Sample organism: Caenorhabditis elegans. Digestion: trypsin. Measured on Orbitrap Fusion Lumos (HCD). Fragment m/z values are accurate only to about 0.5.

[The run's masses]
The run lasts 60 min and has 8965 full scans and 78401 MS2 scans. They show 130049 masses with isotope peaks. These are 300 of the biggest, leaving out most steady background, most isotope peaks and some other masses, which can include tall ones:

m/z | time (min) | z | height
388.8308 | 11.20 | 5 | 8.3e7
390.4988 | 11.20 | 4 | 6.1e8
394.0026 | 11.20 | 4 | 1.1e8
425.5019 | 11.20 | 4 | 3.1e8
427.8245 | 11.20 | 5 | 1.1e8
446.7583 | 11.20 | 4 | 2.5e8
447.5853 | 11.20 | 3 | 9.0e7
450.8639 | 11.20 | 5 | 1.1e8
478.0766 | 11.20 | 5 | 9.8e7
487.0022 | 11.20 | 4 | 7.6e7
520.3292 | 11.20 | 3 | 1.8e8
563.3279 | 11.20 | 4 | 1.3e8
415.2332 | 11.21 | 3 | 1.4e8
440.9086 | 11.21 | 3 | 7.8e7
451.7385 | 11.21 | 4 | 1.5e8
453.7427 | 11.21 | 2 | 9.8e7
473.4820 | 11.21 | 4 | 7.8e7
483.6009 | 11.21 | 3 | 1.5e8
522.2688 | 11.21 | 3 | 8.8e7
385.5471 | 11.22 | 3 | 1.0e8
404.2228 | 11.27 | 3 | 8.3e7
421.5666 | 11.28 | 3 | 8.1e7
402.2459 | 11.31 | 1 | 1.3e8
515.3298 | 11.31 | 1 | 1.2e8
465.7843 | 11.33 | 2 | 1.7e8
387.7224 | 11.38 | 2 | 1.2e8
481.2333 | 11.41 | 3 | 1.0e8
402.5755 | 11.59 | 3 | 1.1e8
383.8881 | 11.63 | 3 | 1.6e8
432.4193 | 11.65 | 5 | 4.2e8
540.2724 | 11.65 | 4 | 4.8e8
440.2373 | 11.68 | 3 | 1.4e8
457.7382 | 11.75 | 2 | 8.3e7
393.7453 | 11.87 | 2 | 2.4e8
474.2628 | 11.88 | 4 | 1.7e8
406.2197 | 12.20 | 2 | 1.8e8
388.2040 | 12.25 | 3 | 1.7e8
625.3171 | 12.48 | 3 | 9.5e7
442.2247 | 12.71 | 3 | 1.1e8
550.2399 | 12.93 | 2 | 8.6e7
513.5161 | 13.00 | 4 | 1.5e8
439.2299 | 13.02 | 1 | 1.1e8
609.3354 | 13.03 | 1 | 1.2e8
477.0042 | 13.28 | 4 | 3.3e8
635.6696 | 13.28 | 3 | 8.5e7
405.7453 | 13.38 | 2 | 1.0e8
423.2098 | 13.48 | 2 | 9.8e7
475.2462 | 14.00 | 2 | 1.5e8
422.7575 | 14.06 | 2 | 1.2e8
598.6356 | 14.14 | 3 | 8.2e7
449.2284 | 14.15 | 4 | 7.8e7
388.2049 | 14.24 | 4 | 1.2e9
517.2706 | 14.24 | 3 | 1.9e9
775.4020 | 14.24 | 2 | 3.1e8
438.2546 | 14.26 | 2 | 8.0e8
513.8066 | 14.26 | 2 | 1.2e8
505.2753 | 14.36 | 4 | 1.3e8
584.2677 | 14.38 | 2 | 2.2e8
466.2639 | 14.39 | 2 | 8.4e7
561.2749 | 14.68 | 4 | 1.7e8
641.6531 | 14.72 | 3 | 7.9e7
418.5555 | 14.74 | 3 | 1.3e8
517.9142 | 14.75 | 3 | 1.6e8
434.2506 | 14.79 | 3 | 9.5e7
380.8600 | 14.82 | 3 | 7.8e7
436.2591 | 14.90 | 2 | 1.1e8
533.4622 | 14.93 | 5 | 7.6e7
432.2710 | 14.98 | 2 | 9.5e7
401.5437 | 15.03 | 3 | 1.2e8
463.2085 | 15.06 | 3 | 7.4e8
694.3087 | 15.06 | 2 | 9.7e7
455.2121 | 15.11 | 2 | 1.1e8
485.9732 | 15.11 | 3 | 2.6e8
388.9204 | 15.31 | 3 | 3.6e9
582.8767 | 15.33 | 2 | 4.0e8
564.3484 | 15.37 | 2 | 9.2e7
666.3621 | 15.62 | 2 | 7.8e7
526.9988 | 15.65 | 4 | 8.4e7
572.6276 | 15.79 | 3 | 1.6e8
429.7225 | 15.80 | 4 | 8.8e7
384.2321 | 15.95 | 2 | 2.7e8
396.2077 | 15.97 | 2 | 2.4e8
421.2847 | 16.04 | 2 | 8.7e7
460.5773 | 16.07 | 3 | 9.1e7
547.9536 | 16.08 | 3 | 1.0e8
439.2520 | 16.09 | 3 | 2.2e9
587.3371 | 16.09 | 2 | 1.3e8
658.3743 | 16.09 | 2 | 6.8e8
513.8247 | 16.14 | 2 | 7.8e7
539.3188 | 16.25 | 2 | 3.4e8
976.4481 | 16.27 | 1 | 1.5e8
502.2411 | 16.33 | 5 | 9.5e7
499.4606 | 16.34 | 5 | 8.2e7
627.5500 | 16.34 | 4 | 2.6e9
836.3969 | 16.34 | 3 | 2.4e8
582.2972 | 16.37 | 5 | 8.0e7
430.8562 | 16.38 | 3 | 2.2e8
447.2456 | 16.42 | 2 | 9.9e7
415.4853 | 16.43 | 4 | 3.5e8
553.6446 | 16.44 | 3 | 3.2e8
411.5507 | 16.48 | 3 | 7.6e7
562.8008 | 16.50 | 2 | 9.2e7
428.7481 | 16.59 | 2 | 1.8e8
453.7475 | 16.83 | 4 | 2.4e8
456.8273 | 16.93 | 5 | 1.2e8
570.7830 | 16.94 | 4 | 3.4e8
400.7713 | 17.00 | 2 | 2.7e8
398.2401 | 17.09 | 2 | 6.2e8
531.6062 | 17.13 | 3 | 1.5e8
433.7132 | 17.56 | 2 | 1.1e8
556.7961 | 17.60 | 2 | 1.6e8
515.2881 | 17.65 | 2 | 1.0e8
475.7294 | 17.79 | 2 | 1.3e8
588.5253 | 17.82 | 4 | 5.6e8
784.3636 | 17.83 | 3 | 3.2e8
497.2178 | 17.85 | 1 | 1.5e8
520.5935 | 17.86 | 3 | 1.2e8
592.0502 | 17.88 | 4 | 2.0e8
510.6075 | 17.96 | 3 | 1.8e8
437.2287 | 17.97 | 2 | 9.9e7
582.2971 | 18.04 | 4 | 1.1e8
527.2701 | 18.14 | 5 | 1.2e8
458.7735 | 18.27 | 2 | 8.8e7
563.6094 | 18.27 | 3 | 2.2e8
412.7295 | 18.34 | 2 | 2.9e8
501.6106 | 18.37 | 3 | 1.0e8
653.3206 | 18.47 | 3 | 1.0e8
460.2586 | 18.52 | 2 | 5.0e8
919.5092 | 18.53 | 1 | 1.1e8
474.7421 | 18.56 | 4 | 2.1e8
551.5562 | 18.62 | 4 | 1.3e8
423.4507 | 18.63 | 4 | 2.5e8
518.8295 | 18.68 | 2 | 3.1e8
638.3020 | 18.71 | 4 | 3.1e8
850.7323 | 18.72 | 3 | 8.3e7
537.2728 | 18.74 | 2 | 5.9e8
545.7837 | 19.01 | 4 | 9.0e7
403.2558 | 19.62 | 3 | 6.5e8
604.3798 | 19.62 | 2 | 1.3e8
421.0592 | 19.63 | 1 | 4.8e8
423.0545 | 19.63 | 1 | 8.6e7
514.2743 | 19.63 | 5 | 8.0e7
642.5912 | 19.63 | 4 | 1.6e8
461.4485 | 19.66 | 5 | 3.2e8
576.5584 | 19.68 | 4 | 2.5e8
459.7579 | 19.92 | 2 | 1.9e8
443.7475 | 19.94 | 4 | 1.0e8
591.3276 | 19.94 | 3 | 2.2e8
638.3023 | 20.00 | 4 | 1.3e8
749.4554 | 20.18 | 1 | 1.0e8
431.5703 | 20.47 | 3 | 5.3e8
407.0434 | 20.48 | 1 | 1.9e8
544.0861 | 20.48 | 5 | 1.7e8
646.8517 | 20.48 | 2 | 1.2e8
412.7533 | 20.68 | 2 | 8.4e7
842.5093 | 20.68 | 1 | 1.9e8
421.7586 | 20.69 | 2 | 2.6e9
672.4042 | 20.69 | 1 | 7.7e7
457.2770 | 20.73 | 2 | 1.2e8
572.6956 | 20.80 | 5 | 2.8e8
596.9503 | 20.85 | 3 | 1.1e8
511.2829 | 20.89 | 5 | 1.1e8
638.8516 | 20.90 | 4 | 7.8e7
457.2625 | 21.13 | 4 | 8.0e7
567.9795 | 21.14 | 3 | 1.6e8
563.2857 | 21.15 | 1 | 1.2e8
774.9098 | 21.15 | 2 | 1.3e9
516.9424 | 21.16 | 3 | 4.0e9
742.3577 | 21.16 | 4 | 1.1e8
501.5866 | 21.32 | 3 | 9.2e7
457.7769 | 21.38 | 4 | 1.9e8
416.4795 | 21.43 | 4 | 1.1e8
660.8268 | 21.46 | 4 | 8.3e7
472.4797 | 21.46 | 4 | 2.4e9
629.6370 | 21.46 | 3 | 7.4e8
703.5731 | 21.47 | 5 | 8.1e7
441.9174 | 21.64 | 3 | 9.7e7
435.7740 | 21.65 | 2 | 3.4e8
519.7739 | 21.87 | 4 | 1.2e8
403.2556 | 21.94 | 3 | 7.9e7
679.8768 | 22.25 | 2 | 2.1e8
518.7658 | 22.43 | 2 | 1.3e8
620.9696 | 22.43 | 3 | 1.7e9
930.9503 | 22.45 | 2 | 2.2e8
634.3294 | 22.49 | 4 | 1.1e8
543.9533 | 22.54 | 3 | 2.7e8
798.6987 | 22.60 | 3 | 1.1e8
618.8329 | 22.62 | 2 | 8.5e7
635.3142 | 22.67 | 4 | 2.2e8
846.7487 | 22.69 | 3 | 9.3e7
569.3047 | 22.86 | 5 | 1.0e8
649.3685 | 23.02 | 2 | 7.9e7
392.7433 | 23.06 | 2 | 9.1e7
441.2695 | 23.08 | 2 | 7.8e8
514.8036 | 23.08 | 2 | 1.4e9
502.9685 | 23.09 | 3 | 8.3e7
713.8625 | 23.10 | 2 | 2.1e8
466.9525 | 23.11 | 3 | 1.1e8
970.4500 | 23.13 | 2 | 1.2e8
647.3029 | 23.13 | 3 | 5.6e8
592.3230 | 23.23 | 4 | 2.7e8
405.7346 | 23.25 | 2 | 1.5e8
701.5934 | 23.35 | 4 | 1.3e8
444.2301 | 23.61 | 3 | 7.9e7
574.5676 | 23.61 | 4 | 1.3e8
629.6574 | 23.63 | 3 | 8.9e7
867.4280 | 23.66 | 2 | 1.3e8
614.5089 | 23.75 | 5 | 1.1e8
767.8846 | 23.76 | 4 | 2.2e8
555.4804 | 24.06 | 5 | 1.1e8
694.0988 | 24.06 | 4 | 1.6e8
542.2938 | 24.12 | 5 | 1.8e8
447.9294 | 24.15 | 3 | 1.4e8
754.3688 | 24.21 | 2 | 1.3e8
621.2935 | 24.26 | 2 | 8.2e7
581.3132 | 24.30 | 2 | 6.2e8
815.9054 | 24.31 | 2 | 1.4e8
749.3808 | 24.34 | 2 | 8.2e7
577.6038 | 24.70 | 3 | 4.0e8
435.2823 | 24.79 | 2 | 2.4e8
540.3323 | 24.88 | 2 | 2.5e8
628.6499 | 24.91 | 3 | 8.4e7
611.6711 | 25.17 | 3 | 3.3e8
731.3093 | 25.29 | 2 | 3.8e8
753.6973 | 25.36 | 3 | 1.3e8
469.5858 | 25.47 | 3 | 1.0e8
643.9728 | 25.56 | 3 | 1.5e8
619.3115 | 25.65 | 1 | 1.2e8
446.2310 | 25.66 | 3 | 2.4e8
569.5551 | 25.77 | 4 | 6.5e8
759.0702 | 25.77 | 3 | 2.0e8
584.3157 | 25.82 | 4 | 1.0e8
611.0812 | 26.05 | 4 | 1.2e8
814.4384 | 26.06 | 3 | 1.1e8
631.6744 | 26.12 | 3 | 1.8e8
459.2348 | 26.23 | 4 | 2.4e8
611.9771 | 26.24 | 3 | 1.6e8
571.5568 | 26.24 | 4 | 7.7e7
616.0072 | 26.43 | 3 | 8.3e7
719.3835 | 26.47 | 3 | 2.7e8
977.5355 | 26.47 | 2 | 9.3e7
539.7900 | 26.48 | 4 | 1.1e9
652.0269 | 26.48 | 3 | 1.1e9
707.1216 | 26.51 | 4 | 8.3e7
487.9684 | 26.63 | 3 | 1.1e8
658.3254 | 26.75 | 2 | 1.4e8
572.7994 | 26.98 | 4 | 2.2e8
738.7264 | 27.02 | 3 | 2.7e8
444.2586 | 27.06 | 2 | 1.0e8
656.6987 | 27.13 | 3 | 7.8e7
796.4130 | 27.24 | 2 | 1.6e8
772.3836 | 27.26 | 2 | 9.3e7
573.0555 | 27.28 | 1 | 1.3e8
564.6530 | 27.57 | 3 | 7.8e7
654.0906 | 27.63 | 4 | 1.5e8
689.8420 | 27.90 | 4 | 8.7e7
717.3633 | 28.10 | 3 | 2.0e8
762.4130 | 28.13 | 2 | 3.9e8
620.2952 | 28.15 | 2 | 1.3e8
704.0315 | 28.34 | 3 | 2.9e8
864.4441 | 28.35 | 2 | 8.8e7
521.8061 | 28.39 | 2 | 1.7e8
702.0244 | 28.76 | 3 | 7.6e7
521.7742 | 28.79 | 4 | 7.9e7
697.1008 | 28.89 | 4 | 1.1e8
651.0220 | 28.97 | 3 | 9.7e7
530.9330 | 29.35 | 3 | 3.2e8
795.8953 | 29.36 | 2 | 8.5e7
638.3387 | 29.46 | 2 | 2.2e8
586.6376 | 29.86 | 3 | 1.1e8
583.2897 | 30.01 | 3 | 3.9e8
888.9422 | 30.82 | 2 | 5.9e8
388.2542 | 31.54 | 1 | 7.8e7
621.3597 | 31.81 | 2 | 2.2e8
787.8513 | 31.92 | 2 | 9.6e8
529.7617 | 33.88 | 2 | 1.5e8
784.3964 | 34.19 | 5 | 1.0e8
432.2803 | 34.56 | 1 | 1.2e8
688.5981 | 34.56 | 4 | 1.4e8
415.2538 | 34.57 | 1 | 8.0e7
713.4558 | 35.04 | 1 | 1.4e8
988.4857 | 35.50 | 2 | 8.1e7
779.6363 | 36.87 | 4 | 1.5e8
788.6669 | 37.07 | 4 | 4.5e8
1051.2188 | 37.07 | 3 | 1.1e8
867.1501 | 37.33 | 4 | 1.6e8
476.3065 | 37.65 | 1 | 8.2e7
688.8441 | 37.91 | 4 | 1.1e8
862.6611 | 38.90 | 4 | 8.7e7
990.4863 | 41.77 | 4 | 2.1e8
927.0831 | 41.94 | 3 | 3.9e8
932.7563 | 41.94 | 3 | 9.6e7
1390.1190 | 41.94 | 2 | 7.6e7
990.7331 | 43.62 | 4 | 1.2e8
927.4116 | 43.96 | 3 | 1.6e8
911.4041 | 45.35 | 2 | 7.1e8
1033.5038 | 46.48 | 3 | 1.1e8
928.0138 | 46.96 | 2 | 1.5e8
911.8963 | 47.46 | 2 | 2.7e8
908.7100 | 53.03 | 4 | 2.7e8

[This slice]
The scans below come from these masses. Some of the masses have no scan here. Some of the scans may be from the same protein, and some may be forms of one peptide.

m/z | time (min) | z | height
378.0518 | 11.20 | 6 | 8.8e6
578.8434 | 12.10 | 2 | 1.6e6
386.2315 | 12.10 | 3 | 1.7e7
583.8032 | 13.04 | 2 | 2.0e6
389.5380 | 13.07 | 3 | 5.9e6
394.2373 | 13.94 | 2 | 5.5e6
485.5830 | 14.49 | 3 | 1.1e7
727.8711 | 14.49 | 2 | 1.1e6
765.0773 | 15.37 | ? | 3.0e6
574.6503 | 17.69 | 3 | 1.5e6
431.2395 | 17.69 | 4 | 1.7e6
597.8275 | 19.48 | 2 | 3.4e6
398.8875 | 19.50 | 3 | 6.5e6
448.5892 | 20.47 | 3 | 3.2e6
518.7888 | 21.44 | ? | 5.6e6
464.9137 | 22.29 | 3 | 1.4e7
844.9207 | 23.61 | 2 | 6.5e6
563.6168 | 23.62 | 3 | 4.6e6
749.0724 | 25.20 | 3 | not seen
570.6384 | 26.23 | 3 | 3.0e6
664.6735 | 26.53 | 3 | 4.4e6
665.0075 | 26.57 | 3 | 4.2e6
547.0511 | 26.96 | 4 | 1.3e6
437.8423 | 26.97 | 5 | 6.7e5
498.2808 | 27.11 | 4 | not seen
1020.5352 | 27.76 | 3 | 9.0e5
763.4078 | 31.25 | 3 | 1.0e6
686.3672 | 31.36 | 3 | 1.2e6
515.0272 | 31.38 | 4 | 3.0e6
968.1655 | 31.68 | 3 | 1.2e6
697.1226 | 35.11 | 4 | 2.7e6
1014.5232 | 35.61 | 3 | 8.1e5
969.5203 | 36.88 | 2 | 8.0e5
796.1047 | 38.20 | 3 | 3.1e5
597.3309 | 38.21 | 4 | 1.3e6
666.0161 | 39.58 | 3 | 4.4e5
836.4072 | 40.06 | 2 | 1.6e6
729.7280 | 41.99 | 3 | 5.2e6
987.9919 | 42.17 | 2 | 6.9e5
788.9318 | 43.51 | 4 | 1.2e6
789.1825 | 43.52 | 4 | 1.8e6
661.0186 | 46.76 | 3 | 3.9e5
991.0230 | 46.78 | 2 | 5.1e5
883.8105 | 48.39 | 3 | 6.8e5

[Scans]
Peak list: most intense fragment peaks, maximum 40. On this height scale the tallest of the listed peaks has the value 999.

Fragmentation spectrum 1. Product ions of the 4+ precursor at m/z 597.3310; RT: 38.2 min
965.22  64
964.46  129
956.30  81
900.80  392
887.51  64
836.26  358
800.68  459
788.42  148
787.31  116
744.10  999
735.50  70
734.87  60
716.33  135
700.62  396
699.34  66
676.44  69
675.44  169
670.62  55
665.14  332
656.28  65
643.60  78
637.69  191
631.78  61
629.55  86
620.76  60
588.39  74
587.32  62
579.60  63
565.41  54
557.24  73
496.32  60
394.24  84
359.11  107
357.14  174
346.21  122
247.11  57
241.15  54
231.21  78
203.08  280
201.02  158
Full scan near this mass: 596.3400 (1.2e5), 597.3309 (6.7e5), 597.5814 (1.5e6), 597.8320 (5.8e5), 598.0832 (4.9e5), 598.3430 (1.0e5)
Peptide matches:
1. VMDLQEALSAAQNKVISLEKAK: confident, 99%
Protein: Myosin-1 (myo-1, P02567)
Marked peaks:
201.02 y2-NH3
203.08 a2
231.21 b2
346.21 y3 or b3
394.24 b7^2+
587.32 b5
588.39 y5
629.55 y11^2+ or b12^2+
643.60 y18^3+
665.14 y12^2+
675.44 y6
676.44 y6 M+1
699.34 b6-NH3
700.62 y13^2+
716.33 b6
744.10 y14^2+
787.31 b7
788.42 y7
800.68 y15^2+
836.26 y16^2+
887.51 y8
900.80 y17^2+
964.46 y18^2+

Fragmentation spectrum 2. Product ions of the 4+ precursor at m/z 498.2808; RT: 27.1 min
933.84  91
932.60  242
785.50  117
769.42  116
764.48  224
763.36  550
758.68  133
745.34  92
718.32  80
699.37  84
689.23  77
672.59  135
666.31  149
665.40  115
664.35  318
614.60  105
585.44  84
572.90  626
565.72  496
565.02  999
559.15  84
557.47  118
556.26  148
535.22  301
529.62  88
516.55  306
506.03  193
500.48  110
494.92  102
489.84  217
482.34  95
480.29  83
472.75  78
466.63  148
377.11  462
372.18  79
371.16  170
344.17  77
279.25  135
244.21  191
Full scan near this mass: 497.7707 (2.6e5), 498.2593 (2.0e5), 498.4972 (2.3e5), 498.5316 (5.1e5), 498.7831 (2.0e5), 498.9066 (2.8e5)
Peptide matches:
1. N(deam)GKFTDVVPVFLDGKKPK: probable, 90%
Protein: Probable 3-ketoacyl-CoA thiolase (hadb-1, P34255)
Marked peaks:
244.21 y2
279.25 y5^2+
377.11 y10^3+
480.29 b9^2+
482.34 y4-H2O
500.48 y4
516.55 y9^2+
557.47 y5
565.02 y10^2+
614.60 y11^2+
664.35 b6
665.40 b6 M+1
672.59 y6
763.36 b7
764.48 b7 M+1
785.50 y7
932.60 y8

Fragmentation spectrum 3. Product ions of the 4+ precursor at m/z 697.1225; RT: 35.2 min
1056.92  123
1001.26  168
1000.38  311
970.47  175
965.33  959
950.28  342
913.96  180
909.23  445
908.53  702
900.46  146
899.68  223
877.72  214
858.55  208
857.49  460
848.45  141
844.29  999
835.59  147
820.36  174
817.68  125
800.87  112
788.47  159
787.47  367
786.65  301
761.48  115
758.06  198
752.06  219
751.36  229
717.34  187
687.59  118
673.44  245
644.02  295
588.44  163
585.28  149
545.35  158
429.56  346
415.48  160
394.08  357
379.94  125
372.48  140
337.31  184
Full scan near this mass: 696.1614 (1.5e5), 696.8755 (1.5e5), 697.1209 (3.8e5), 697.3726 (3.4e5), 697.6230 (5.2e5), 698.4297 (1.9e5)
Peptide matches:
1. FRQIQLALENAEERAEVAENSLVR: confident, 99%
Protein: Myosin-1 (myo-1, P02567)
Marked peaks:
337.31 b5^2+
394.08 b6^2+
429.56 b7^2+
545.35 b4
588.44 y5
644.02 y17^3+
673.44 b5
717.34 y6
751.36 y13^2+
786.65 b6 or y14^2+
844.29 y15^2+
857.49 b7
858.55 b7 M+1
908.53 y16^2+
950.28 b16^2+
965.33 y17^2+
970.47 b8
1000.38 y18^2+
1056.92 y19^2+

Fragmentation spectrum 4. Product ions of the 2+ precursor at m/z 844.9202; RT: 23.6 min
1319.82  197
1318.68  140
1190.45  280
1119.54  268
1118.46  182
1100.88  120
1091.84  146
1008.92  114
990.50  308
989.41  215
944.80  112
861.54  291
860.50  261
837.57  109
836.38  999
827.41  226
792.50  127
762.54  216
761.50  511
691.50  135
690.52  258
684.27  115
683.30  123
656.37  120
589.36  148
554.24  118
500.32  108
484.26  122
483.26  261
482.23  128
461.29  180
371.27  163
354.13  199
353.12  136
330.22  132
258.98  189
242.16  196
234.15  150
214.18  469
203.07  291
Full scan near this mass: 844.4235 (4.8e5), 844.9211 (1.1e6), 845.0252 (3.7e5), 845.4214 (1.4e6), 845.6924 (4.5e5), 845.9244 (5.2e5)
Peptide matches:
1. QIEEAEEVATQNLSK: confident, 99%
Protein: Myosin-1 (myo-1, P02567)
Marked peaks:
214.18 a2
234.15 y2
242.16 b2
330.22 y3-NH3
353.12 b3-H2O
354.13 b3-NH3
371.27 b3
461.29 y4
482.23 b4-H2O
483.26 b4-NH3
500.32 b4
554.24 b5-NH3
589.36 y5
683.30 b6-NH3
690.52 y6
691.50 y6 M+1
761.50 y7
762.54 y7 M+1
836.38 prec-H2O^2+
860.50 y8
989.41 y9
1118.46 y10
1318.68 y12

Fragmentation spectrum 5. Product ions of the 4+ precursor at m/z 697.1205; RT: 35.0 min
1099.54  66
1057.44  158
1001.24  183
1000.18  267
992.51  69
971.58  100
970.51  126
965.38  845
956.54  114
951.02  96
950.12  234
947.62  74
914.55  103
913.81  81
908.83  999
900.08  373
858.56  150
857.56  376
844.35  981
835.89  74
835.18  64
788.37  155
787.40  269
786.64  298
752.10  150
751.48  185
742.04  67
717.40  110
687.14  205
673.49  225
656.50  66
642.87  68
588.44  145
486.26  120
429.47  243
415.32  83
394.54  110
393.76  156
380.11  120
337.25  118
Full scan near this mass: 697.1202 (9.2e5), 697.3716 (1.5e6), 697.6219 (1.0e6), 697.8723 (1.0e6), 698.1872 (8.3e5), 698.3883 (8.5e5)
Same precursor as scan 3 and at about the same time. The peaks in common include scan 3's b8, b16^2+, y5, y6, y13^2+, y15^2+, y16^2+ and y17^2+.
Peptide matches:
1. FRQIQLALENAEERAEVAENSLVR: confident, 99%
Protein: Myosin-1 (myo-1, P02567)
Marked peaks:
337.25 b5^2+
393.76 b6^2+
415.32 b3-NH3
429.47 b7^2+
486.26 b8^2+
588.44 y5
642.87 b11^2+
656.50 b5-NH3
673.49 b5
687.14 y12^2+
717.40 y6
751.48 y13^2+
786.64 b6
835.18 y15-H2O^2+
844.35 y15^2+
857.56 b7
858.56 b7 M+1
908.83 y16^2+
950.12 b16^2+
965.38 y17^2+
970.51 b8
1057.44 y19^2+

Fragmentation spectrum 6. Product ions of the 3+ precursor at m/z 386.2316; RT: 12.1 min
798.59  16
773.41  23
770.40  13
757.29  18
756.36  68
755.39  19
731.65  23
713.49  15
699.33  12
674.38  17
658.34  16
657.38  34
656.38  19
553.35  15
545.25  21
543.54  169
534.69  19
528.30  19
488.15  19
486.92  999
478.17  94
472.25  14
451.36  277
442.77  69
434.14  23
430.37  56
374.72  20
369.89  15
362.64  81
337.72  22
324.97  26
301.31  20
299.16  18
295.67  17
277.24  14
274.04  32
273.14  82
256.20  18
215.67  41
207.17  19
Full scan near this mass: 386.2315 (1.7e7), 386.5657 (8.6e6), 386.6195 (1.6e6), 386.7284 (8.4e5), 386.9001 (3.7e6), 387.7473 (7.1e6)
Peptide matches:
1. ALAKVEDRVR: confident, 99%
Protein: Myosin-1 (myo-1, P02567)
Marked peaks:
215.67 y3^2+
273.14 y4^2+
301.31 y7^3+
324.97 y8^3+
337.72 y5^2+
362.64 y9^3+
430.37 y3
451.36 y7^2+
478.17 y8-H2O^2+ or y8-NH3^2+
486.92 y8^2+
543.54 y9^2+
545.25 y4
657.38 y5-NH3
658.34 y5-NH3 M+1
756.36 y6-NH3
757.29 y6-NH3 M+1
773.41 y6

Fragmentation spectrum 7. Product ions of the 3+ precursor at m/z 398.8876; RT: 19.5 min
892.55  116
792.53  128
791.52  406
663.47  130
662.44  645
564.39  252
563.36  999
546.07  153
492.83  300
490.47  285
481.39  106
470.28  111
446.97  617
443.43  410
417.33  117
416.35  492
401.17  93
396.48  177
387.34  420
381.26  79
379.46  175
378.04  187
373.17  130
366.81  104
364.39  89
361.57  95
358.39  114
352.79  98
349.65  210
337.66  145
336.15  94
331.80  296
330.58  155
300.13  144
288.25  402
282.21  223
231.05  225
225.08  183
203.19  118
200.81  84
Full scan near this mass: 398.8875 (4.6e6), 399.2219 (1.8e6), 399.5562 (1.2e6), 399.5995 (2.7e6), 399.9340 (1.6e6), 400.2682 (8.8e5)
Peptide matches:
1. NTSTEVFKLR: confident, 99%
Protein: Myosin-1 (myo-1, P02567)
Marked peaks:
282.21 y4^2+
288.25 y2
331.80 y5^2+
381.26 b7-H2O^2+
396.48 y6^2+
416.35 y3
417.33 y3 M+1
446.97 y7^2+
481.39 y8-H2O^2+
490.47 y8^2+
563.36 y4
564.39 y4 M+1
662.44 y5
663.47 y5 M+1
791.52 y6
792.53 y6 M+1
892.55 y7

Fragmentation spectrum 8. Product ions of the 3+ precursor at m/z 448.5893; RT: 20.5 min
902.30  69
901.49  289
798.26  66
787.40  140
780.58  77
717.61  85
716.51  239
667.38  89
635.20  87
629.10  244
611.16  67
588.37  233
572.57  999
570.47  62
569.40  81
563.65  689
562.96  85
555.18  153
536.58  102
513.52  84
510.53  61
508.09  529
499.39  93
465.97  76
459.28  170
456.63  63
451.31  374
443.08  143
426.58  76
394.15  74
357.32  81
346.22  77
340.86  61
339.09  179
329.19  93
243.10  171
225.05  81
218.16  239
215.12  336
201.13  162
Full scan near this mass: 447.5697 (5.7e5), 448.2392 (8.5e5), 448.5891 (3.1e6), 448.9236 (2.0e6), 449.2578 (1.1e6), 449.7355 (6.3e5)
Peptide matches:
1. SLELNAKELQAK: confident, 99%
Protein: Myosin-1 (myo-1, P02567)
Marked peaks:
201.13 b2
218.16 y2
329.19 y3-NH3
339.09 y9^3+
346.22 y3
394.15 y7^2+
451.31 y8^2+
459.28 y4
508.09 y9^2+
563.65 b10^2+
572.57 y10^2+
588.37 y5
629.10 y11^2+
716.51 y6
717.61 y6 M+1
787.40 y7
901.49 y8
902.30 y8 M+1

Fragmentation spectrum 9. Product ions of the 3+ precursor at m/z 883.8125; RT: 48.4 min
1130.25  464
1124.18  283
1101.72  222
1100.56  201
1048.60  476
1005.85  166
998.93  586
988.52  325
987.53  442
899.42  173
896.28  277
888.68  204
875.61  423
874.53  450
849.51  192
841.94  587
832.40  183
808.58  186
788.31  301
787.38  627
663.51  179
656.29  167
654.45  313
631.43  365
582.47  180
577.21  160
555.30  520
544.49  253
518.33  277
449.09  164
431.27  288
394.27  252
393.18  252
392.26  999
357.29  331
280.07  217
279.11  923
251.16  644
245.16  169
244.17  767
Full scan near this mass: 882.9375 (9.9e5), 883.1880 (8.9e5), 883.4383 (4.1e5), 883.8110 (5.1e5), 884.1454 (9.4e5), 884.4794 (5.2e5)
Peptide matches:
1. DYLYVAQDPKDQLLLSPAYVIPK: confident, 99%
Protein: Probable 3-ketoacyl-CoA thiolase (hadb-1, P34255)
Marked peaks:
244.17 y2
251.16 a2
279.11 b2
357.29 y3
392.26 b3
393.18 b3 M+1
394.27 y7^2+
555.30 b4
654.45 b5
787.38 y7
788.31 y7 M+1
841.94 y15^2+
874.53 y8
888.68 b15^2+
899.42 y16^2+
987.53 y9
988.52 y9 M+1
998.93 y18^2+
1100.56 y10

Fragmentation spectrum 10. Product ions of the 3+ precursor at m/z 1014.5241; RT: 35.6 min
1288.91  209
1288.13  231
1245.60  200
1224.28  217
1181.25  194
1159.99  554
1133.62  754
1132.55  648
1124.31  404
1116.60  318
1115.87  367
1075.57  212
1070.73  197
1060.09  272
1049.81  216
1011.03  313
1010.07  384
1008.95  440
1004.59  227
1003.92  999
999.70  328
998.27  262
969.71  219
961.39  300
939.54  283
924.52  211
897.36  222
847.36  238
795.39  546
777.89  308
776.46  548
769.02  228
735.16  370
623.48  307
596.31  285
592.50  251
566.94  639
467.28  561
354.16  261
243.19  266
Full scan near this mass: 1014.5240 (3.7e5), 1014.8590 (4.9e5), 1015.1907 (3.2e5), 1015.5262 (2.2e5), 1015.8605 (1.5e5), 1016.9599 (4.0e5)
Peptide matches:
1. (pyro)-QLEIEQAELKSSNTELIGNNAALSAMKR: confident, 99%
Protein: Myosin-1 (myo-1, P02567)
Marked peaks:
354.16 b3
467.28 b4
566.94 y11^2+
592.50 y5
596.31 b5
623.48 y12^2+
769.02 b14-H2O^2+
776.46 y7
777.89 b14^2+
795.39 b7
847.36 y8
924.52 b8
961.39 y9
1075.57 y10
1124.31 y21^2+
1132.55 y11
1133.62 b21^2+
1159.99 y22^2+ or b22-H2O^2+
1245.60 y12
1288.13 y24^2+

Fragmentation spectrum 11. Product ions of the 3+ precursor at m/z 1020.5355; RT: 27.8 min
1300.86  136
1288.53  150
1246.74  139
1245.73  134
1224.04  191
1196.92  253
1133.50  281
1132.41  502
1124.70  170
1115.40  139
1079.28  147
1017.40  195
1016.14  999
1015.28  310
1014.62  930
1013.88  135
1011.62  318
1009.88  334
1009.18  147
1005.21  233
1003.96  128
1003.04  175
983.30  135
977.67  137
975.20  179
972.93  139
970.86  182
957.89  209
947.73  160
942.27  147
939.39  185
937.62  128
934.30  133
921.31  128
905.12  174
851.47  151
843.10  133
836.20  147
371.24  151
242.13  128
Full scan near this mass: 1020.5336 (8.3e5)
Peptide matches:
1. QLEIEQAELKSSNTELIGNNAALSAMKR selected as M+1: probable, 85%
2. another sequence or form: unlikely, 15%
Protein: Myosin-1 (myo-1, P02567)
Marked peaks:
242.13 b2
371.24 b3
939.39 y18^2+
977.67 y27^3+
1003.04 y19^2+
1014.62 prec-H2O^3+
1132.41 y11
1133.50 y11 M+1
1224.04 y23^2+
1245.73 y12
1288.53 y24^2+

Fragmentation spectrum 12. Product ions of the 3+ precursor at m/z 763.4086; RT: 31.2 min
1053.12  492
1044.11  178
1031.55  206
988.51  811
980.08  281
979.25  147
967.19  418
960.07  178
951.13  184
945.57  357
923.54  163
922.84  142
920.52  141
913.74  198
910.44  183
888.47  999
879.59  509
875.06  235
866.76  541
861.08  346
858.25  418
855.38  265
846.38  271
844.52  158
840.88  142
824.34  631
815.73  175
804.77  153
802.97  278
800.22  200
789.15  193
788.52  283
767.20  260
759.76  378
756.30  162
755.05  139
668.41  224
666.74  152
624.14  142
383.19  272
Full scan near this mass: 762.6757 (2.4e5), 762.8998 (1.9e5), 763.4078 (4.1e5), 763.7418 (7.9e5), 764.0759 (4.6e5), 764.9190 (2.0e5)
Peptide matches:
1. ALESIQASLETEAK(carb)SKAELAR: unlikely, 30%
2. ALESIQASLETEAKSK(carb)AELAR: unlikely, 5%
3. another sequence or form: likely, 65%
Same sequence; the site is what is uncertain.
Protein: Myosin-1 (myo-1, P02567), if the peptide is right
Marked peaks, assuming the first:
383.19 b4-H2O
788.52 y14^2+
824.34 y15^2+
945.57 y8
988.51 y18^2+

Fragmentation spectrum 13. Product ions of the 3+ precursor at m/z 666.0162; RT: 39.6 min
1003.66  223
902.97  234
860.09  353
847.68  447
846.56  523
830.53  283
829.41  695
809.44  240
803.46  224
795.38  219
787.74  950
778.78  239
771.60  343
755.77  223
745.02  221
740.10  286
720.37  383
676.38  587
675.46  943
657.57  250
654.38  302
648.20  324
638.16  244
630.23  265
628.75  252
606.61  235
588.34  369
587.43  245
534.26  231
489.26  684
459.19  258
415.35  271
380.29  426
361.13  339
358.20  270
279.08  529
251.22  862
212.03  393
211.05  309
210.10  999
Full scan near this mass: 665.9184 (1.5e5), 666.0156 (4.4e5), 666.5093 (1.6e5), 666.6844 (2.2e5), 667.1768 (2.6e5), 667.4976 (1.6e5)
Peptide matches: not identified

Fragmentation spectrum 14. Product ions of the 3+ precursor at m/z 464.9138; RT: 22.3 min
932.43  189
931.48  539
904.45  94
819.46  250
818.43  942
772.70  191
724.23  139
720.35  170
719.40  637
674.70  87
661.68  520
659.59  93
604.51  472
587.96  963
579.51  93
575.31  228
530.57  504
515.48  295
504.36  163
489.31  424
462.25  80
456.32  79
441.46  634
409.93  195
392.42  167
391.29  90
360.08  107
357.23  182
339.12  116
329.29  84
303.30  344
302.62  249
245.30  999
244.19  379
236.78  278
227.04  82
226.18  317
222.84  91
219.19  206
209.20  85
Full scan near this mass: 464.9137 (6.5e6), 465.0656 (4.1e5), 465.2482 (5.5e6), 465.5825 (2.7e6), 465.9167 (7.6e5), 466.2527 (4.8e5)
Peptide matches:
1. AFDKIVDDWKR: confident, 99%
Protein: Myosin-1 (myo-1, P02567)
Marked peaks:
219.19 b2
245.30 y3^2+
303.30 y2
360.08 y5^2+
392.42 y9^3+
409.93 y6^2+
441.46 y10^3+
462.25 b4
489.31 y3
530.57 y8^2+
575.31 b5
587.96 y9^2+
604.51 y4
661.68 y10^2+
719.40 y5
720.35 y5 M+1
818.43 y6
819.46 y6 M+1
904.45 b8
931.48 y7
932.43 y7 M+1

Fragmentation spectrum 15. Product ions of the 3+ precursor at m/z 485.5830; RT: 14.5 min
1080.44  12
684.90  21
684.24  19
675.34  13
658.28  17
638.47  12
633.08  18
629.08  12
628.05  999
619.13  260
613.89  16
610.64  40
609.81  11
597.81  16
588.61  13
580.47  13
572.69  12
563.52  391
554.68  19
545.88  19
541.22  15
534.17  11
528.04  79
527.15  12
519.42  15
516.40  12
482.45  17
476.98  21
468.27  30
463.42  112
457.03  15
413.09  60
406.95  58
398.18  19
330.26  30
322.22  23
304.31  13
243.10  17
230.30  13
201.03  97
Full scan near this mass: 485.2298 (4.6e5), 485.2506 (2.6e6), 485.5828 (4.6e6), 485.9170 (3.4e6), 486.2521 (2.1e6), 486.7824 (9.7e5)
Peptide matches:
1. SLEAELHSEQRR: confident, 99%
Protein: Myosin-1 (myo-1, P02567)
Marked peaks:
201.03 b2
322.22 b6^2+
330.26 b3
406.95 y6^2+
463.42 y7^2+
528.04 y8^2+
563.52 y9^2+
619.13 y10-H2O^2+
628.05 y10^2+

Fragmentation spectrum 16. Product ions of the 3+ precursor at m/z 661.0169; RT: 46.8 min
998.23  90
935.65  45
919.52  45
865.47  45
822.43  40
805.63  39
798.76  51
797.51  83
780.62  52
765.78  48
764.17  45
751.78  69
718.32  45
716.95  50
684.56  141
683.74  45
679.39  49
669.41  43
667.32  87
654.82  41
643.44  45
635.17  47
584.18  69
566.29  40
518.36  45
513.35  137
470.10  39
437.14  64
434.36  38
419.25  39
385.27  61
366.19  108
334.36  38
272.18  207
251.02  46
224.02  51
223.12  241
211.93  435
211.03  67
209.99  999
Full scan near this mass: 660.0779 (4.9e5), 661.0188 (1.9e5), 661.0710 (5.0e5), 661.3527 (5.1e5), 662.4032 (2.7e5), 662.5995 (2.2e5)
Peptide matches:
1. SYDAFIASESLIK(carb)QIPR: probable, 90%
Protein: Large ribosomal subunit protein uL1 (rpl-10a, Q9N4I4)
Marked peaks:
223.12 a2
251.02 b2
272.18 y2
366.19 b3
385.27 y3
437.14 b4
513.35 y4
566.29 b5-H2O
584.18 b5
667.32 y5-NH3
679.39 b6-H2O
684.56 y5
797.51 y6

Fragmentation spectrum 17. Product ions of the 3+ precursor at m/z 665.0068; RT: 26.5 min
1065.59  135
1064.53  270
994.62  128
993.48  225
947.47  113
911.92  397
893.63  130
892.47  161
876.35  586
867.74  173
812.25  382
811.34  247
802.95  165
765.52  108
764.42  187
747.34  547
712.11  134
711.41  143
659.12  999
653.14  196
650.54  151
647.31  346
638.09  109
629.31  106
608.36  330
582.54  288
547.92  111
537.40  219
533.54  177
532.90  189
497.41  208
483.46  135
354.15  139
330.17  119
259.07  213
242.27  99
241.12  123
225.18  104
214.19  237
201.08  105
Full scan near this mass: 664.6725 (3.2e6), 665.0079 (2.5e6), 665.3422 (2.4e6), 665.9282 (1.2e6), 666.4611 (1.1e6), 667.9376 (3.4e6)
Peptide matches:
1. QIEEAEEVATQNLSKFR selected as M+1: confident, 99%
Protein: Myosin-1 (myo-1, P02567)
Marked peaks:
214.19 a2
225.18 b2-NH3
354.15 b3-NH3
497.41 y8^2+
532.90 y9^2+
537.40 y4
582.54 y10^2+
647.31 y11^2+
711.41 y12^2+
747.34 y13^2+
764.42 y6
765.52 y6 M+1
811.34 b7-H2O or y14^2+
812.25 b7-NH3
876.35 y15^2+
892.47 y7
993.48 y8
994.62 y8 M+1
1064.53 y9
1065.59 y9 M+1

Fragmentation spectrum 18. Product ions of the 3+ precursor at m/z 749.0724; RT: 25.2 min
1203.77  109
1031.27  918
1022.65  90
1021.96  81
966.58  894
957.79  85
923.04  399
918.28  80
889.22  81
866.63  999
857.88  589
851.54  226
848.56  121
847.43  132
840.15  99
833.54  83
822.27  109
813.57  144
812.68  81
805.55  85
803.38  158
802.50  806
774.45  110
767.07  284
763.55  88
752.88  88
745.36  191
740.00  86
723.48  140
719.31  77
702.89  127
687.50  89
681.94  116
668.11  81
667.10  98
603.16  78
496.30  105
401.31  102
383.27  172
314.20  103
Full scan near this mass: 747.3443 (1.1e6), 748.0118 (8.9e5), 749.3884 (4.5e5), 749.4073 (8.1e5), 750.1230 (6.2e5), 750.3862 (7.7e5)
Peptide matches:
1. ALESIQASLETEAKSKAELAR: confident, 99%
Protein: Myosin-1 (myo-1, P02567)
Marked peaks:
314.20 b3
383.27 b4-H2O
401.31 b4
496.30 b5-H2O
667.10 y12^2+
687.50 y6
723.48 y13^2+
767.07 y14^2+
774.45 y7
802.50 y15^2+
866.63 y16^2+
923.04 y17^2+
957.79 y18-H2O^2+
966.58 y18^2+
1031.27 y19^2+
1203.77 y11

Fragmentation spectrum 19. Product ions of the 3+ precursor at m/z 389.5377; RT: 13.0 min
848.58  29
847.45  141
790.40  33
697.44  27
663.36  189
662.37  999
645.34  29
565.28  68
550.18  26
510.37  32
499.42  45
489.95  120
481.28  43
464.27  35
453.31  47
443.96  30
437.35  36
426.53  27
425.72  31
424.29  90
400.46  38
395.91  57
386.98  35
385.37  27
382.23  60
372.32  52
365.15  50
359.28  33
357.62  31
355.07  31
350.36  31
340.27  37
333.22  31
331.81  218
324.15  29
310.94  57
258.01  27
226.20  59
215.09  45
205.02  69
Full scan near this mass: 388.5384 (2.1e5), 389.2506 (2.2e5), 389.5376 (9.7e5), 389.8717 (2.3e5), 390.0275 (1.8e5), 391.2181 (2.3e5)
Peptide matches:
1. STMGKPQRVY: confident, 99%
Protein: Large ribosomal subunit protein uL1 (rpl-10a, Q9N4I4)
Marked peaks:
331.81 y5^2+
424.29 y7^2+
437.35 y3
489.95 y8^2+
565.28 y4
645.34 y5-NH3
662.37 y5
663.36 y5 M+1
790.40 y6
847.45 y7
848.58 y7 M+1

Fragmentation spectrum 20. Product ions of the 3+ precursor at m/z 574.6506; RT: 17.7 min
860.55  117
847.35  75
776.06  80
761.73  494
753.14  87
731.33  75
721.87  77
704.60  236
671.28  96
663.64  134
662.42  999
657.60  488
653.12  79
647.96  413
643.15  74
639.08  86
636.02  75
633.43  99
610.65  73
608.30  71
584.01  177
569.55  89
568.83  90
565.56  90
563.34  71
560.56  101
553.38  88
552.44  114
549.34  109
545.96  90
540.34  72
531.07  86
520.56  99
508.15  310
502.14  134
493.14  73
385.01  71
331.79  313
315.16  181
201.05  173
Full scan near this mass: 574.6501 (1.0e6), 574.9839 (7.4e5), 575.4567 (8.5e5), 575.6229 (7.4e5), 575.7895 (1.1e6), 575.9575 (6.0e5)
Compared with scan 19, this peptide measures about 555.34 Da heavier. Recurring here: that scan's y4, y5, y5^2+ and y7.
Peptide matches:
1. SLNIKSTMGKPQRVY: confident, 99%
Protein: Large ribosomal subunit protein uL1 (rpl-10a, Q9N4I4)
Marked peaks:
201.05 b2
315.16 b3
331.79 y5^2+
508.15 y13^3+
531.07 b10^2+
540.34 y9^2+
545.96 y14^3+
565.56 y4
568.83 prec-H2O^3+
584.01 y10^2+
639.08 y11-H2O^2+
647.96 y11^2+
662.42 y5
704.60 y12^2+
761.73 y13^2+
847.35 y7

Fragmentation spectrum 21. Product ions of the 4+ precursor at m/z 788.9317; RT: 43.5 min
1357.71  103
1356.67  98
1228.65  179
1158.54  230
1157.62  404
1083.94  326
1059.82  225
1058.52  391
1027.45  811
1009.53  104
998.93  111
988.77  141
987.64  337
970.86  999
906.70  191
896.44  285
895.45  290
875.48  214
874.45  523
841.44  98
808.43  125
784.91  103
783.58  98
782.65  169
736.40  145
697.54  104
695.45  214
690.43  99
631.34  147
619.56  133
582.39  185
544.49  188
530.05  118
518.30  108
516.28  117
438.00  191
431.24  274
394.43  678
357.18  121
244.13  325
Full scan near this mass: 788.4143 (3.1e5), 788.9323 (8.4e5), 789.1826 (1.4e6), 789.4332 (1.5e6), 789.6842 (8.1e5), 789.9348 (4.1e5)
Relative to scan 9, this peptide measures about 503.28 Da heavier. The peaks in common include scan 9's y2, y3, y7^2+, y8, y9, y15^2+ and y18^2+. Moved by the same mass: scan 9's b3 to 895.45 (b7 here), b4 to 1058.52 (b8 here), b5 to 1157.62 (b9 here).
Peptide matches:
1. AYLRDYLYVAQDPKDQLLLSPAYVIPK: confident, 99%
Protein: Probable 3-ketoacyl-CoA thiolase (hadb-1, P34255)
Marked peaks:
244.13 y2
357.18 y3
394.43 y7^2+
438.00 y8^2+
530.05 b8^2+
690.43 y6
736.40 b12^2+
784.91 b13^2+
841.44 y15^2+
874.45 y8
875.48 y8 M+1
895.45 b7
906.70 b15^2+
970.86 b25^3+ or b16^2+
987.64 y9
988.77 y9 M+1
998.93 y18^2+
1027.45 b17^2+
1058.52 b8
1083.94 b18^2+
1157.62 b9
1158.54 b9 M+1
1228.65 b10
1356.67 b11
1357.71 b11 M+1

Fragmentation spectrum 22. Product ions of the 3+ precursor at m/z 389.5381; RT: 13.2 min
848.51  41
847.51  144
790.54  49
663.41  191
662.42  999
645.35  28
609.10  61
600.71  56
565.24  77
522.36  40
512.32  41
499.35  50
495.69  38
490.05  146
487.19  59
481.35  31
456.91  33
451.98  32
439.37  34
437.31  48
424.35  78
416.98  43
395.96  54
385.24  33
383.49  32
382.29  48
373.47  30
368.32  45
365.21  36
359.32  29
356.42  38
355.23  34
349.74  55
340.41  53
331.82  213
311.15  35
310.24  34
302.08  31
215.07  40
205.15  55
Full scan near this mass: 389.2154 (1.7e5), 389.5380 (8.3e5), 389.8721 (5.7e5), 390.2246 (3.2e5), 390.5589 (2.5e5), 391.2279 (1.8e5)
Same precursor as scan 19 and at about the same time. Recurring here: scan 19's y3, y5, y5^2+, y6, y7, y7^2+ and y8^2+.
Peptide matches:
1. STMGKPQRVY: confident, 99%
Protein: Large ribosomal subunit protein uL1 (rpl-10a, Q9N4I4)
Marked peaks:
331.82 y5^2+
395.96 y6^2+
424.35 y7^2+
437.31 y3
490.05 y8^2+
662.42 y5
663.41 y5 M+1
790.54 y6
847.51 y7
848.51 y7 M+1

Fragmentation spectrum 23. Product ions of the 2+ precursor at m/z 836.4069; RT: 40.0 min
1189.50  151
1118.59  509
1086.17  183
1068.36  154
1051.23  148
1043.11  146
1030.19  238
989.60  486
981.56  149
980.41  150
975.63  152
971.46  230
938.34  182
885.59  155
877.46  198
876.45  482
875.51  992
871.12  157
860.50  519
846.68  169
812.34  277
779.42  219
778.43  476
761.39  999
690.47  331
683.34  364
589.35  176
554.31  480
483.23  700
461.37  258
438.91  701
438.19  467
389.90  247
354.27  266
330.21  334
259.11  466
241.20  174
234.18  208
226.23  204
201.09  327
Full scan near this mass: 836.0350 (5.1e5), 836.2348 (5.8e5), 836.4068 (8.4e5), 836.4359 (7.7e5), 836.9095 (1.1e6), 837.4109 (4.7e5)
Compared with scan 4, the neutral mass is about 17.03 Da lighter. The peaks in common include that scan's y2, y4, y5, y6, y7, y8, y9 and y10. Shifted by that mass: scan 4's b3 to 354.27, b4 to 483.23.
Peptide matches:
1. (pyro)-QIEEAEEVATQNLSK: confident, 99%
Protein: Myosin-1 (myo-1, P02567)
Marked peaks:
234.18 y2
330.21 y3-NH3
354.27 b3
461.37 y4
483.23 b4
554.31 b5
589.35 y5
683.34 b6
690.47 y6
761.39 y7
812.34 b7
860.50 y8
989.60 y9
1118.59 y10
1189.50 y11

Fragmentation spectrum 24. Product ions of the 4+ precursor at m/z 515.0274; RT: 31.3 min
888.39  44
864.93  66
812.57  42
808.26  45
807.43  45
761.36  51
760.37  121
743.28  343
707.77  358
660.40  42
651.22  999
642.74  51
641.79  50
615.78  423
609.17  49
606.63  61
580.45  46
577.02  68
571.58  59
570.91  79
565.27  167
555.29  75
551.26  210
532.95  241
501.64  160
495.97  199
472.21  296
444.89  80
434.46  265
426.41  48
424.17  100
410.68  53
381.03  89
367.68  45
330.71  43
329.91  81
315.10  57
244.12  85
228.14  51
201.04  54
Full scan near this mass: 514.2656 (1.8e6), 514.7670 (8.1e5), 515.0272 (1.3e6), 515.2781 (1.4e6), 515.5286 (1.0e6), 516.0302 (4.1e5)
Peptide matches:
1. ESLNEAIAEVLKGSSEKPR: confident, 99%
Protein: Large ribosomal subunit protein uL1 (rpl-10a, Q9N4I4)
Marked peaks:
381.03 y7^2+
434.46 y12^3+
444.89 y8^2+
472.21 y13^3+
495.97 y14^3+
501.64 y9^2+
551.26 y10^2+
555.29 b5-H2O
615.78 y11^2+
651.22 y12^2+
707.77 y13^2+
743.28 y14^2+
760.37 y7
761.36 y7 M+1
807.43 y15^2+
888.39 y8

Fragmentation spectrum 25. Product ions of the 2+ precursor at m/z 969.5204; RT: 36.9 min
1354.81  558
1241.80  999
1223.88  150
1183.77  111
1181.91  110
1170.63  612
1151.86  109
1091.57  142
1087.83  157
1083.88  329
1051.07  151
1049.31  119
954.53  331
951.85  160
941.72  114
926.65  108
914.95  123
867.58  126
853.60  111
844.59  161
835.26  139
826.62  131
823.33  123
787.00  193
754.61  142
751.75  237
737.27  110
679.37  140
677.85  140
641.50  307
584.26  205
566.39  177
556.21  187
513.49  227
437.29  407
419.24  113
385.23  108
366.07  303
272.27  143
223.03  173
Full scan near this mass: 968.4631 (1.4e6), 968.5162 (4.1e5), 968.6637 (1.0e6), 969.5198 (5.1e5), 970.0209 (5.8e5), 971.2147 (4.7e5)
Relative to scan 16, this peptide measures about 43.00 Da lighter. Recurring here: that scan's b3, b4, b5, y2, y3 and y4. Shifted by that mass: scan 16's y5 to 641.50, y6 to 754.61.
Peptide matches:
1. SYDAFIASESLIKQIPR: confident, 99%
Protein: Large ribosomal subunit protein uL1 (rpl-10a, Q9N4I4)
Marked peaks:
223.03 a2
272.27 y2
366.07 b3
385.23 y3
419.24 b4-H2O
437.29 b4
513.49 y4
556.21 a5
566.39 b5-H2O
584.26 b5
641.50 y5
677.85 y12^2+
679.37 b6-H2O
751.75 y13^2+
754.61 y6
787.00 y14^2+
844.59 y15^2+
867.58 y7
954.53 y8
1083.88 y9
1170.63 y10
1223.88 y11-H2O
1241.80 y11
1354.81 y12

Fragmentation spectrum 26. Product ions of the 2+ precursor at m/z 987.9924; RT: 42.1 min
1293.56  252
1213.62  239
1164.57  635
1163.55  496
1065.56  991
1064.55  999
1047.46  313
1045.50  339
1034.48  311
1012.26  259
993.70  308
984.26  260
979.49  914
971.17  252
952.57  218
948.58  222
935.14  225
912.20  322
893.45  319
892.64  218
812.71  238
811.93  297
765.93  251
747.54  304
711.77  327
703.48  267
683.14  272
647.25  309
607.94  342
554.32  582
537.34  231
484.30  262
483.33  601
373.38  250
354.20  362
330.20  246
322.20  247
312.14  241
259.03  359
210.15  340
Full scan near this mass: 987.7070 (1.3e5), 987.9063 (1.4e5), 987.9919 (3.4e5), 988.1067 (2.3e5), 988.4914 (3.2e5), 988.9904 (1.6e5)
Relative to scan 23, the neutral mass is about 303.17 Da heavier. Recurring here: scan 23's b3, b4, b5 and b6. Shifted by that mass: that scan's y2 to 537.34 (y4 here), y5 to 892.64 (y7 here), y6 to 993.70 (y8 here), y7 to 1064.55 (y9 here), y8 to 1163.55 (y10 here).
Peptide matches:
1. (pyro)-QIEEAEEVATQNLSKFR: confident, 99%
Protein: Myosin-1 (myo-1, P02567)
Marked peaks:
322.20 y2
354.20 b3
483.33 b4
484.30 b4 M+1
537.34 y4
554.32 b5
647.25 y11^2+
683.14 b6
711.77 y12^2+
892.64 y7
893.45 b8-H2O
993.70 y8
1064.55 y9
1163.55 y10

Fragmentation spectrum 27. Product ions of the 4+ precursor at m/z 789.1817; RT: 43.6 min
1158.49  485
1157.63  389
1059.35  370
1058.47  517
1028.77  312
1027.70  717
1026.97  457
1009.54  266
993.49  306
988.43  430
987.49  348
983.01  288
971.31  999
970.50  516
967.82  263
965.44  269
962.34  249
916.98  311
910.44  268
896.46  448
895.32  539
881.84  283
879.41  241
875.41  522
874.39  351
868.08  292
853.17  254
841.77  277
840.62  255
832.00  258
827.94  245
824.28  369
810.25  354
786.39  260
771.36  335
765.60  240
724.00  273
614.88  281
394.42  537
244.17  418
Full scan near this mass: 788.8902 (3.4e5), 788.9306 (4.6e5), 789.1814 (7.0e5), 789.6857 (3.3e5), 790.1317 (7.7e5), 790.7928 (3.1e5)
Peptide matches:
1. AYLRDYLYVAQDPKDQLLLSPAYVIPK selected as M+1: probable, 90%
Protein: Probable 3-ketoacyl-CoA thiolase (hadb-1, P34255)
Marked peaks:
244.17 y2
394.42 y7^2+
614.88 b10^2+
841.77 y15^2+
874.39 y8
895.32 b7
987.49 y9
1026.97 b17^2+
1058.47 b8
1059.35 b8 M+1
1157.63 b9

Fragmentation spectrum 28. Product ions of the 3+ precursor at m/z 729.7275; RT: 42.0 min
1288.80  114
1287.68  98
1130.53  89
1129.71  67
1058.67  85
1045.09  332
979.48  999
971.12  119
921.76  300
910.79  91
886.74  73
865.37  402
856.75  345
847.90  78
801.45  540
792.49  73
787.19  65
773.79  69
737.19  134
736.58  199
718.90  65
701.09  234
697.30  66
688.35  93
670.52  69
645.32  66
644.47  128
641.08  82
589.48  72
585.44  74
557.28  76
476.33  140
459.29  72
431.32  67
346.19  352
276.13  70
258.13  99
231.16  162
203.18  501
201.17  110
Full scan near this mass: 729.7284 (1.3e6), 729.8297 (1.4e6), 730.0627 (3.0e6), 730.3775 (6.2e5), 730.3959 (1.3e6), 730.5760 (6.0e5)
Relative to scan 1, the neutral mass is about 199.13 Da lighter. Shared peaks include that scan's b2. Moved by the same mass, divided by the ion's charge: that scan's y6 to 476.33 (y4 here), y7 to 589.48 (y5 here), y14^2+ to 644.47 (y12^2+ here), y15^2+ to 701.09 (y13^2+ here), y16^2+ to 736.58 (y14^2+ here).
Peptide matches:
1. VMDLQEALSAAQNKVISLEK: confident, 99%
Protein: Myosin-1 (myo-1, P02567)
Marked peaks:
203.18 a2
231.16 b2
258.13 y2-H2O
276.13 y2
346.19 b3
431.32 a4
476.33 y4
589.48 y5
644.47 y12^2+
670.52 y6-H2O
688.35 a6 or y6
701.09 y13^2+
736.58 y14^2+
856.75 b16^2+
865.37 y16^2+
921.76 y17^2+
979.48 y18^2+
1058.67 y9
1129.71 y10
1287.68 y12

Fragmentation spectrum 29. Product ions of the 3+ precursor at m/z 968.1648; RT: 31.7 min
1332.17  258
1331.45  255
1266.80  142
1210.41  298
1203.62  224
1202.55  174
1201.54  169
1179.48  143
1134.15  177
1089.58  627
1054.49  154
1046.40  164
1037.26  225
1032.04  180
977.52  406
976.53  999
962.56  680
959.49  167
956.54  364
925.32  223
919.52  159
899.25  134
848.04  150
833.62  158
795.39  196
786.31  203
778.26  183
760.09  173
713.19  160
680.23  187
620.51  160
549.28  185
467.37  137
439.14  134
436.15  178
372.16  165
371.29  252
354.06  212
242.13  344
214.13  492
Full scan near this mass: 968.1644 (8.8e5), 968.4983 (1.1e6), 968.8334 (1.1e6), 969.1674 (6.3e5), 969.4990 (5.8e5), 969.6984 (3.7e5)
Peptide matches:
1. QLEIEQAELKSSNTELIGNNAALSAMK: confident, 99%
Protein: Myosin-1 (myo-1, P02567)
Marked peaks:
214.13 a2
242.13 b2
354.06 b3-NH3
371.29 b3 or b6^2+
436.15 y4
467.37 b4-NH3
549.28 y5
620.51 y6
786.31 b14^2+
795.39 b7-NH3
919.52 y9
925.32 y18^2+
959.49 y10-NH3
962.56 prec-H2O^3+
976.53 y10
977.52 y10 M+1
1046.40 y20^2+
1054.49 b9
1089.58 y11
1202.55 y12
1210.41 y23^2+
1266.80 y24^2+
1331.45 y25^2+ or y13

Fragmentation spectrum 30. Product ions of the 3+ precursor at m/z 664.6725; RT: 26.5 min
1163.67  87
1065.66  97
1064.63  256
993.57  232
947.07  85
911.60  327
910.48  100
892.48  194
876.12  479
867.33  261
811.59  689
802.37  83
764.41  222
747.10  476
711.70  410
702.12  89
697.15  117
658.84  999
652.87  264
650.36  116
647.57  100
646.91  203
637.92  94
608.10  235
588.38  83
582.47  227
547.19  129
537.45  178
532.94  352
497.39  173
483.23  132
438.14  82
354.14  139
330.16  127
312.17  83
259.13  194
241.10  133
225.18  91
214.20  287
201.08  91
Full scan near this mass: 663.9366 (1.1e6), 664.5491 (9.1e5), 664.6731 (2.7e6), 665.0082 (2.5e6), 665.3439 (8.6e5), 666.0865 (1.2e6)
Compared with scan 26, the neutral mass is about 17.03 Da heavier. The peaks in common include scan 26's y4, y7, y8, y9, y10, y11^2+ and y12^2+.
Peptide matches:
1. QIEEAEEVATQNLSKFR: confident, 99%
Protein: Myosin-1 (myo-1, P02567)
Marked peaks:
214.20 a2
225.18 b2-NH3
354.14 b3-NH3
483.23 b4-NH3
497.39 y8^2+
532.94 y9^2+
537.45 y4
582.47 y10^2+
637.92 y11-H2O^2+
646.91 y11^2+
650.36 y5
658.84 prec-H2O^3+
711.70 y12^2+
747.10 y13^2+
764.41 y6
811.59 y14^2+
876.12 y15^2+
892.48 y7
993.57 y8
1064.63 y9
1065.66 y9 M+1
1163.67 y10

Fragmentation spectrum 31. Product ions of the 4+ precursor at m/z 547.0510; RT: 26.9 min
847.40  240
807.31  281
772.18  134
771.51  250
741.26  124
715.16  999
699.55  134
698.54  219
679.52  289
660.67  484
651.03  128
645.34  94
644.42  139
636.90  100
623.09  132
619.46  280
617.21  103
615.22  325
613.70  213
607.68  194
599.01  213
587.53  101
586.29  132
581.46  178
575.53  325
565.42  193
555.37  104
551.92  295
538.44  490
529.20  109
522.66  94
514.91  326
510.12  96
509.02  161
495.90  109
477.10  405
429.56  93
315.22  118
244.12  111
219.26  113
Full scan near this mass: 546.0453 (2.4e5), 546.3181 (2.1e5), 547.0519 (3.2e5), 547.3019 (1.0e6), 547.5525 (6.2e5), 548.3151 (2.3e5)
Relative to scan 24, this peptide measures about 128.09 Da heavier. Moved by the same mass, divided by the ion's charge: scan 24's y9^2+ to 565.42 (y10^2+ here), y10^2+ to 615.22 (y11^2+ here), y11^2+ to 679.52 (y12^2+ here), y12^2+ to 715.16 (y13^2+ here), y12^3+ to 477.10 (y13^3+ here).
Peptide matches:
1. ESLNEAIAEVLKGSSEKPRK: probable, 90%
Protein: Large ribosomal subunit protein uL1 (rpl-10a, Q9N4I4)
Marked peaks:
477.10 y13^3+
514.91 y14^3+
538.44 y15^3+
565.42 y10^2+
615.22 y11^2+
644.42 b6
679.52 y12^2+
715.16 y13^2+
771.51 y14^2+
807.31 y15^2+

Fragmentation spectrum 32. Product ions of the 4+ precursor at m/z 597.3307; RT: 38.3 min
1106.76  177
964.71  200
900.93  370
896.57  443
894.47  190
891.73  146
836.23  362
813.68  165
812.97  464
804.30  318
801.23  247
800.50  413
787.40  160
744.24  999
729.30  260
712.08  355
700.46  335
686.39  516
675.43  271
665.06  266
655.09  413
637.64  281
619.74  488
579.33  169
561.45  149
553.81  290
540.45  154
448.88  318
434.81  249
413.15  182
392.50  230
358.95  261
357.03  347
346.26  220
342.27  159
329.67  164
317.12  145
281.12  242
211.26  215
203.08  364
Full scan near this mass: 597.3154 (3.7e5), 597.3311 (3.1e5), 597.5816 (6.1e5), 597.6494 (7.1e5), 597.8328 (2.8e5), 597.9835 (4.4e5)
The same precursor as scan 1 and at about the same time. The peaks in common include that scan's b7, y6, y12^2+, y13^2+, y14^2+, y16^2+, y17^2+ and y18^2+.
Peptide matches:
1. VMDLQEALSAAQNKVISLEKAK: probable, 90%
Protein: Myosin-1 (myo-1, P02567)
Marked peaks:
203.08 a2
346.26 y3
358.95 b6^2+
665.06 y12^2+
675.43 y6
686.39 b13^2+
700.46 y13^2+
744.24 y14^2+
787.40 b7
836.23 y16^2+
900.93 y17^2+
964.71 y18^2+

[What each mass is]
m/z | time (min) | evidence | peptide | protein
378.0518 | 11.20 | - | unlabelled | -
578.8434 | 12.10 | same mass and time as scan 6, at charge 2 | ALAKVEDRVR | myo-1
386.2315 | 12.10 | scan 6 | ALAKVEDRVR | myo-1
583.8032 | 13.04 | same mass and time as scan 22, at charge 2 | STMGKPQRVY | rpl-10a
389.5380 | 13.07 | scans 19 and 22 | STMGKPQRVY | rpl-10a
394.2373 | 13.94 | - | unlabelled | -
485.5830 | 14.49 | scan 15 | SLEAELHSEQRR | myo-1
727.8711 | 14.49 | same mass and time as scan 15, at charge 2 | SLEAELHSEQRR | myo-1
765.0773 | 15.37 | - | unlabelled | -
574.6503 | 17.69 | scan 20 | SLNIKSTMGKPQRVY | rpl-10a
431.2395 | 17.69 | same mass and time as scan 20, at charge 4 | SLNIKSTMGKPQRVY | rpl-10a
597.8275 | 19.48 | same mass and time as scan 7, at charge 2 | NTSTEVFKLR | myo-1
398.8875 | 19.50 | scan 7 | NTSTEVFKLR | myo-1
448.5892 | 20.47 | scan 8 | SLELNAKELQAK | myo-1
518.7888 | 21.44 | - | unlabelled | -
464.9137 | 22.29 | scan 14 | AFDKIVDDWKR | myo-1
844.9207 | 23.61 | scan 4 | QIEEAEEVATQNLSK | myo-1
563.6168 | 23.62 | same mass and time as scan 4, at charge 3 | QIEEAEEVATQNLSK | myo-1
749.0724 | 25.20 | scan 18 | ALESIQASLETEAKSKAELAR | myo-1
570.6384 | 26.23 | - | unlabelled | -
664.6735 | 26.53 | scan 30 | QIEEAEEVATQNLSKFR | myo-1
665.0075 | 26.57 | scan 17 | QIEEAEEVATQNLSKFR selected as M+1 | myo-1
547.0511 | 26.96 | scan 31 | ESLNEAIAEVLKGSSEKPRK | rpl-10a
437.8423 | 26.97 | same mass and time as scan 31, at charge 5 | ESLNEAIAEVLKGSSEKPRK | rpl-10a
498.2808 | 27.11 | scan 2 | N(deam)GKFTDVVPVFLDGKKPK | hadb-1
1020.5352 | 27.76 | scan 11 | QLEIEQAELKSSNTELIGNNAALSAMKR selected as M+1 | myo-1
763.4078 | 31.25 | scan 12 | ALESIQASLETEAK(carb)SKAELAR (only a guess) | myo-1, if the peptide is right
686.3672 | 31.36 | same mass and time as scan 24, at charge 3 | ESLNEAIAEVLKGSSEKPR | rpl-10a
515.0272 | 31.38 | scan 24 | ESLNEAIAEVLKGSSEKPR | rpl-10a
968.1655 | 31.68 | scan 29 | QLEIEQAELKSSNTELIGNNAALSAMK | myo-1
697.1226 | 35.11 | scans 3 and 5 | FRQIQLALENAEERAEVAENSLVR | myo-1
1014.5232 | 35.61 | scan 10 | (pyro)-QLEIEQAELKSSNTELIGNNAALSAMKR | myo-1
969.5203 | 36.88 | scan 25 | SYDAFIASESLIKQIPR | rpl-10a
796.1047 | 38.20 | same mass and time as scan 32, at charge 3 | VMDLQEALSAAQNKVISLEKAK | myo-1
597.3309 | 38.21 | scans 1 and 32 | VMDLQEALSAAQNKVISLEKAK | myo-1
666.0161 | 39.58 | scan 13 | unlabelled | -
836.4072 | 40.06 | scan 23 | (pyro)-QIEEAEEVATQNLSK | myo-1
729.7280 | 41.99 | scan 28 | VMDLQEALSAAQNKVISLEK | myo-1
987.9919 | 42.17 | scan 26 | (pyro)-QIEEAEEVATQNLSKFR | myo-1
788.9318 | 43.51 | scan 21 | AYLRDYLYVAQDPKDQLLLSPAYVIPK | hadb-1
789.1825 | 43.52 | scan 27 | AYLRDYLYVAQDPKDQLLLSPAYVIPK selected as M+1 | hadb-1
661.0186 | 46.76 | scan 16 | SYDAFIASESLIK(carb)QIPR | rpl-10a
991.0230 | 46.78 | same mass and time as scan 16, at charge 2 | SYDAFIASESLIK(carb)QIPR | rpl-10a
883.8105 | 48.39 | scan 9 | DYLYVAQDPKDQLLLSPAYVIPK | hadb-1

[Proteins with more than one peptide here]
- Scans 1, 3, 4, 5, 6, 7, 8, 10, 11, 14, 15, 17, 18, 23, 26, 28, 29, 30 and 32: 13 peptides of Myosin-1 (myo-1, P02567). These scans cover residues 1404-1425, 1455-1465, 1483-1492, 1600-1620, 1708-1735, 1792-1803, 1818-1839 and 1888-1926 of its 1938 residues. Scan 12 may belong here too.
- Scans 2, 9, 21 and 27: 3 peptides of Probable 3-ketoacyl-CoA thiolase (hadb-1, P34255). These scans cover residues 230-247 and 309-335 of its 448 residues.
- Scans 16, 19, 20, 22, 24, 25 and 31: 5 peptides of Large ribosomal subunit protein uL1 (rpl-10a, Q9N4I4). These scans cover residues 7-26, 105-121 and 202-216 of its 216 residues.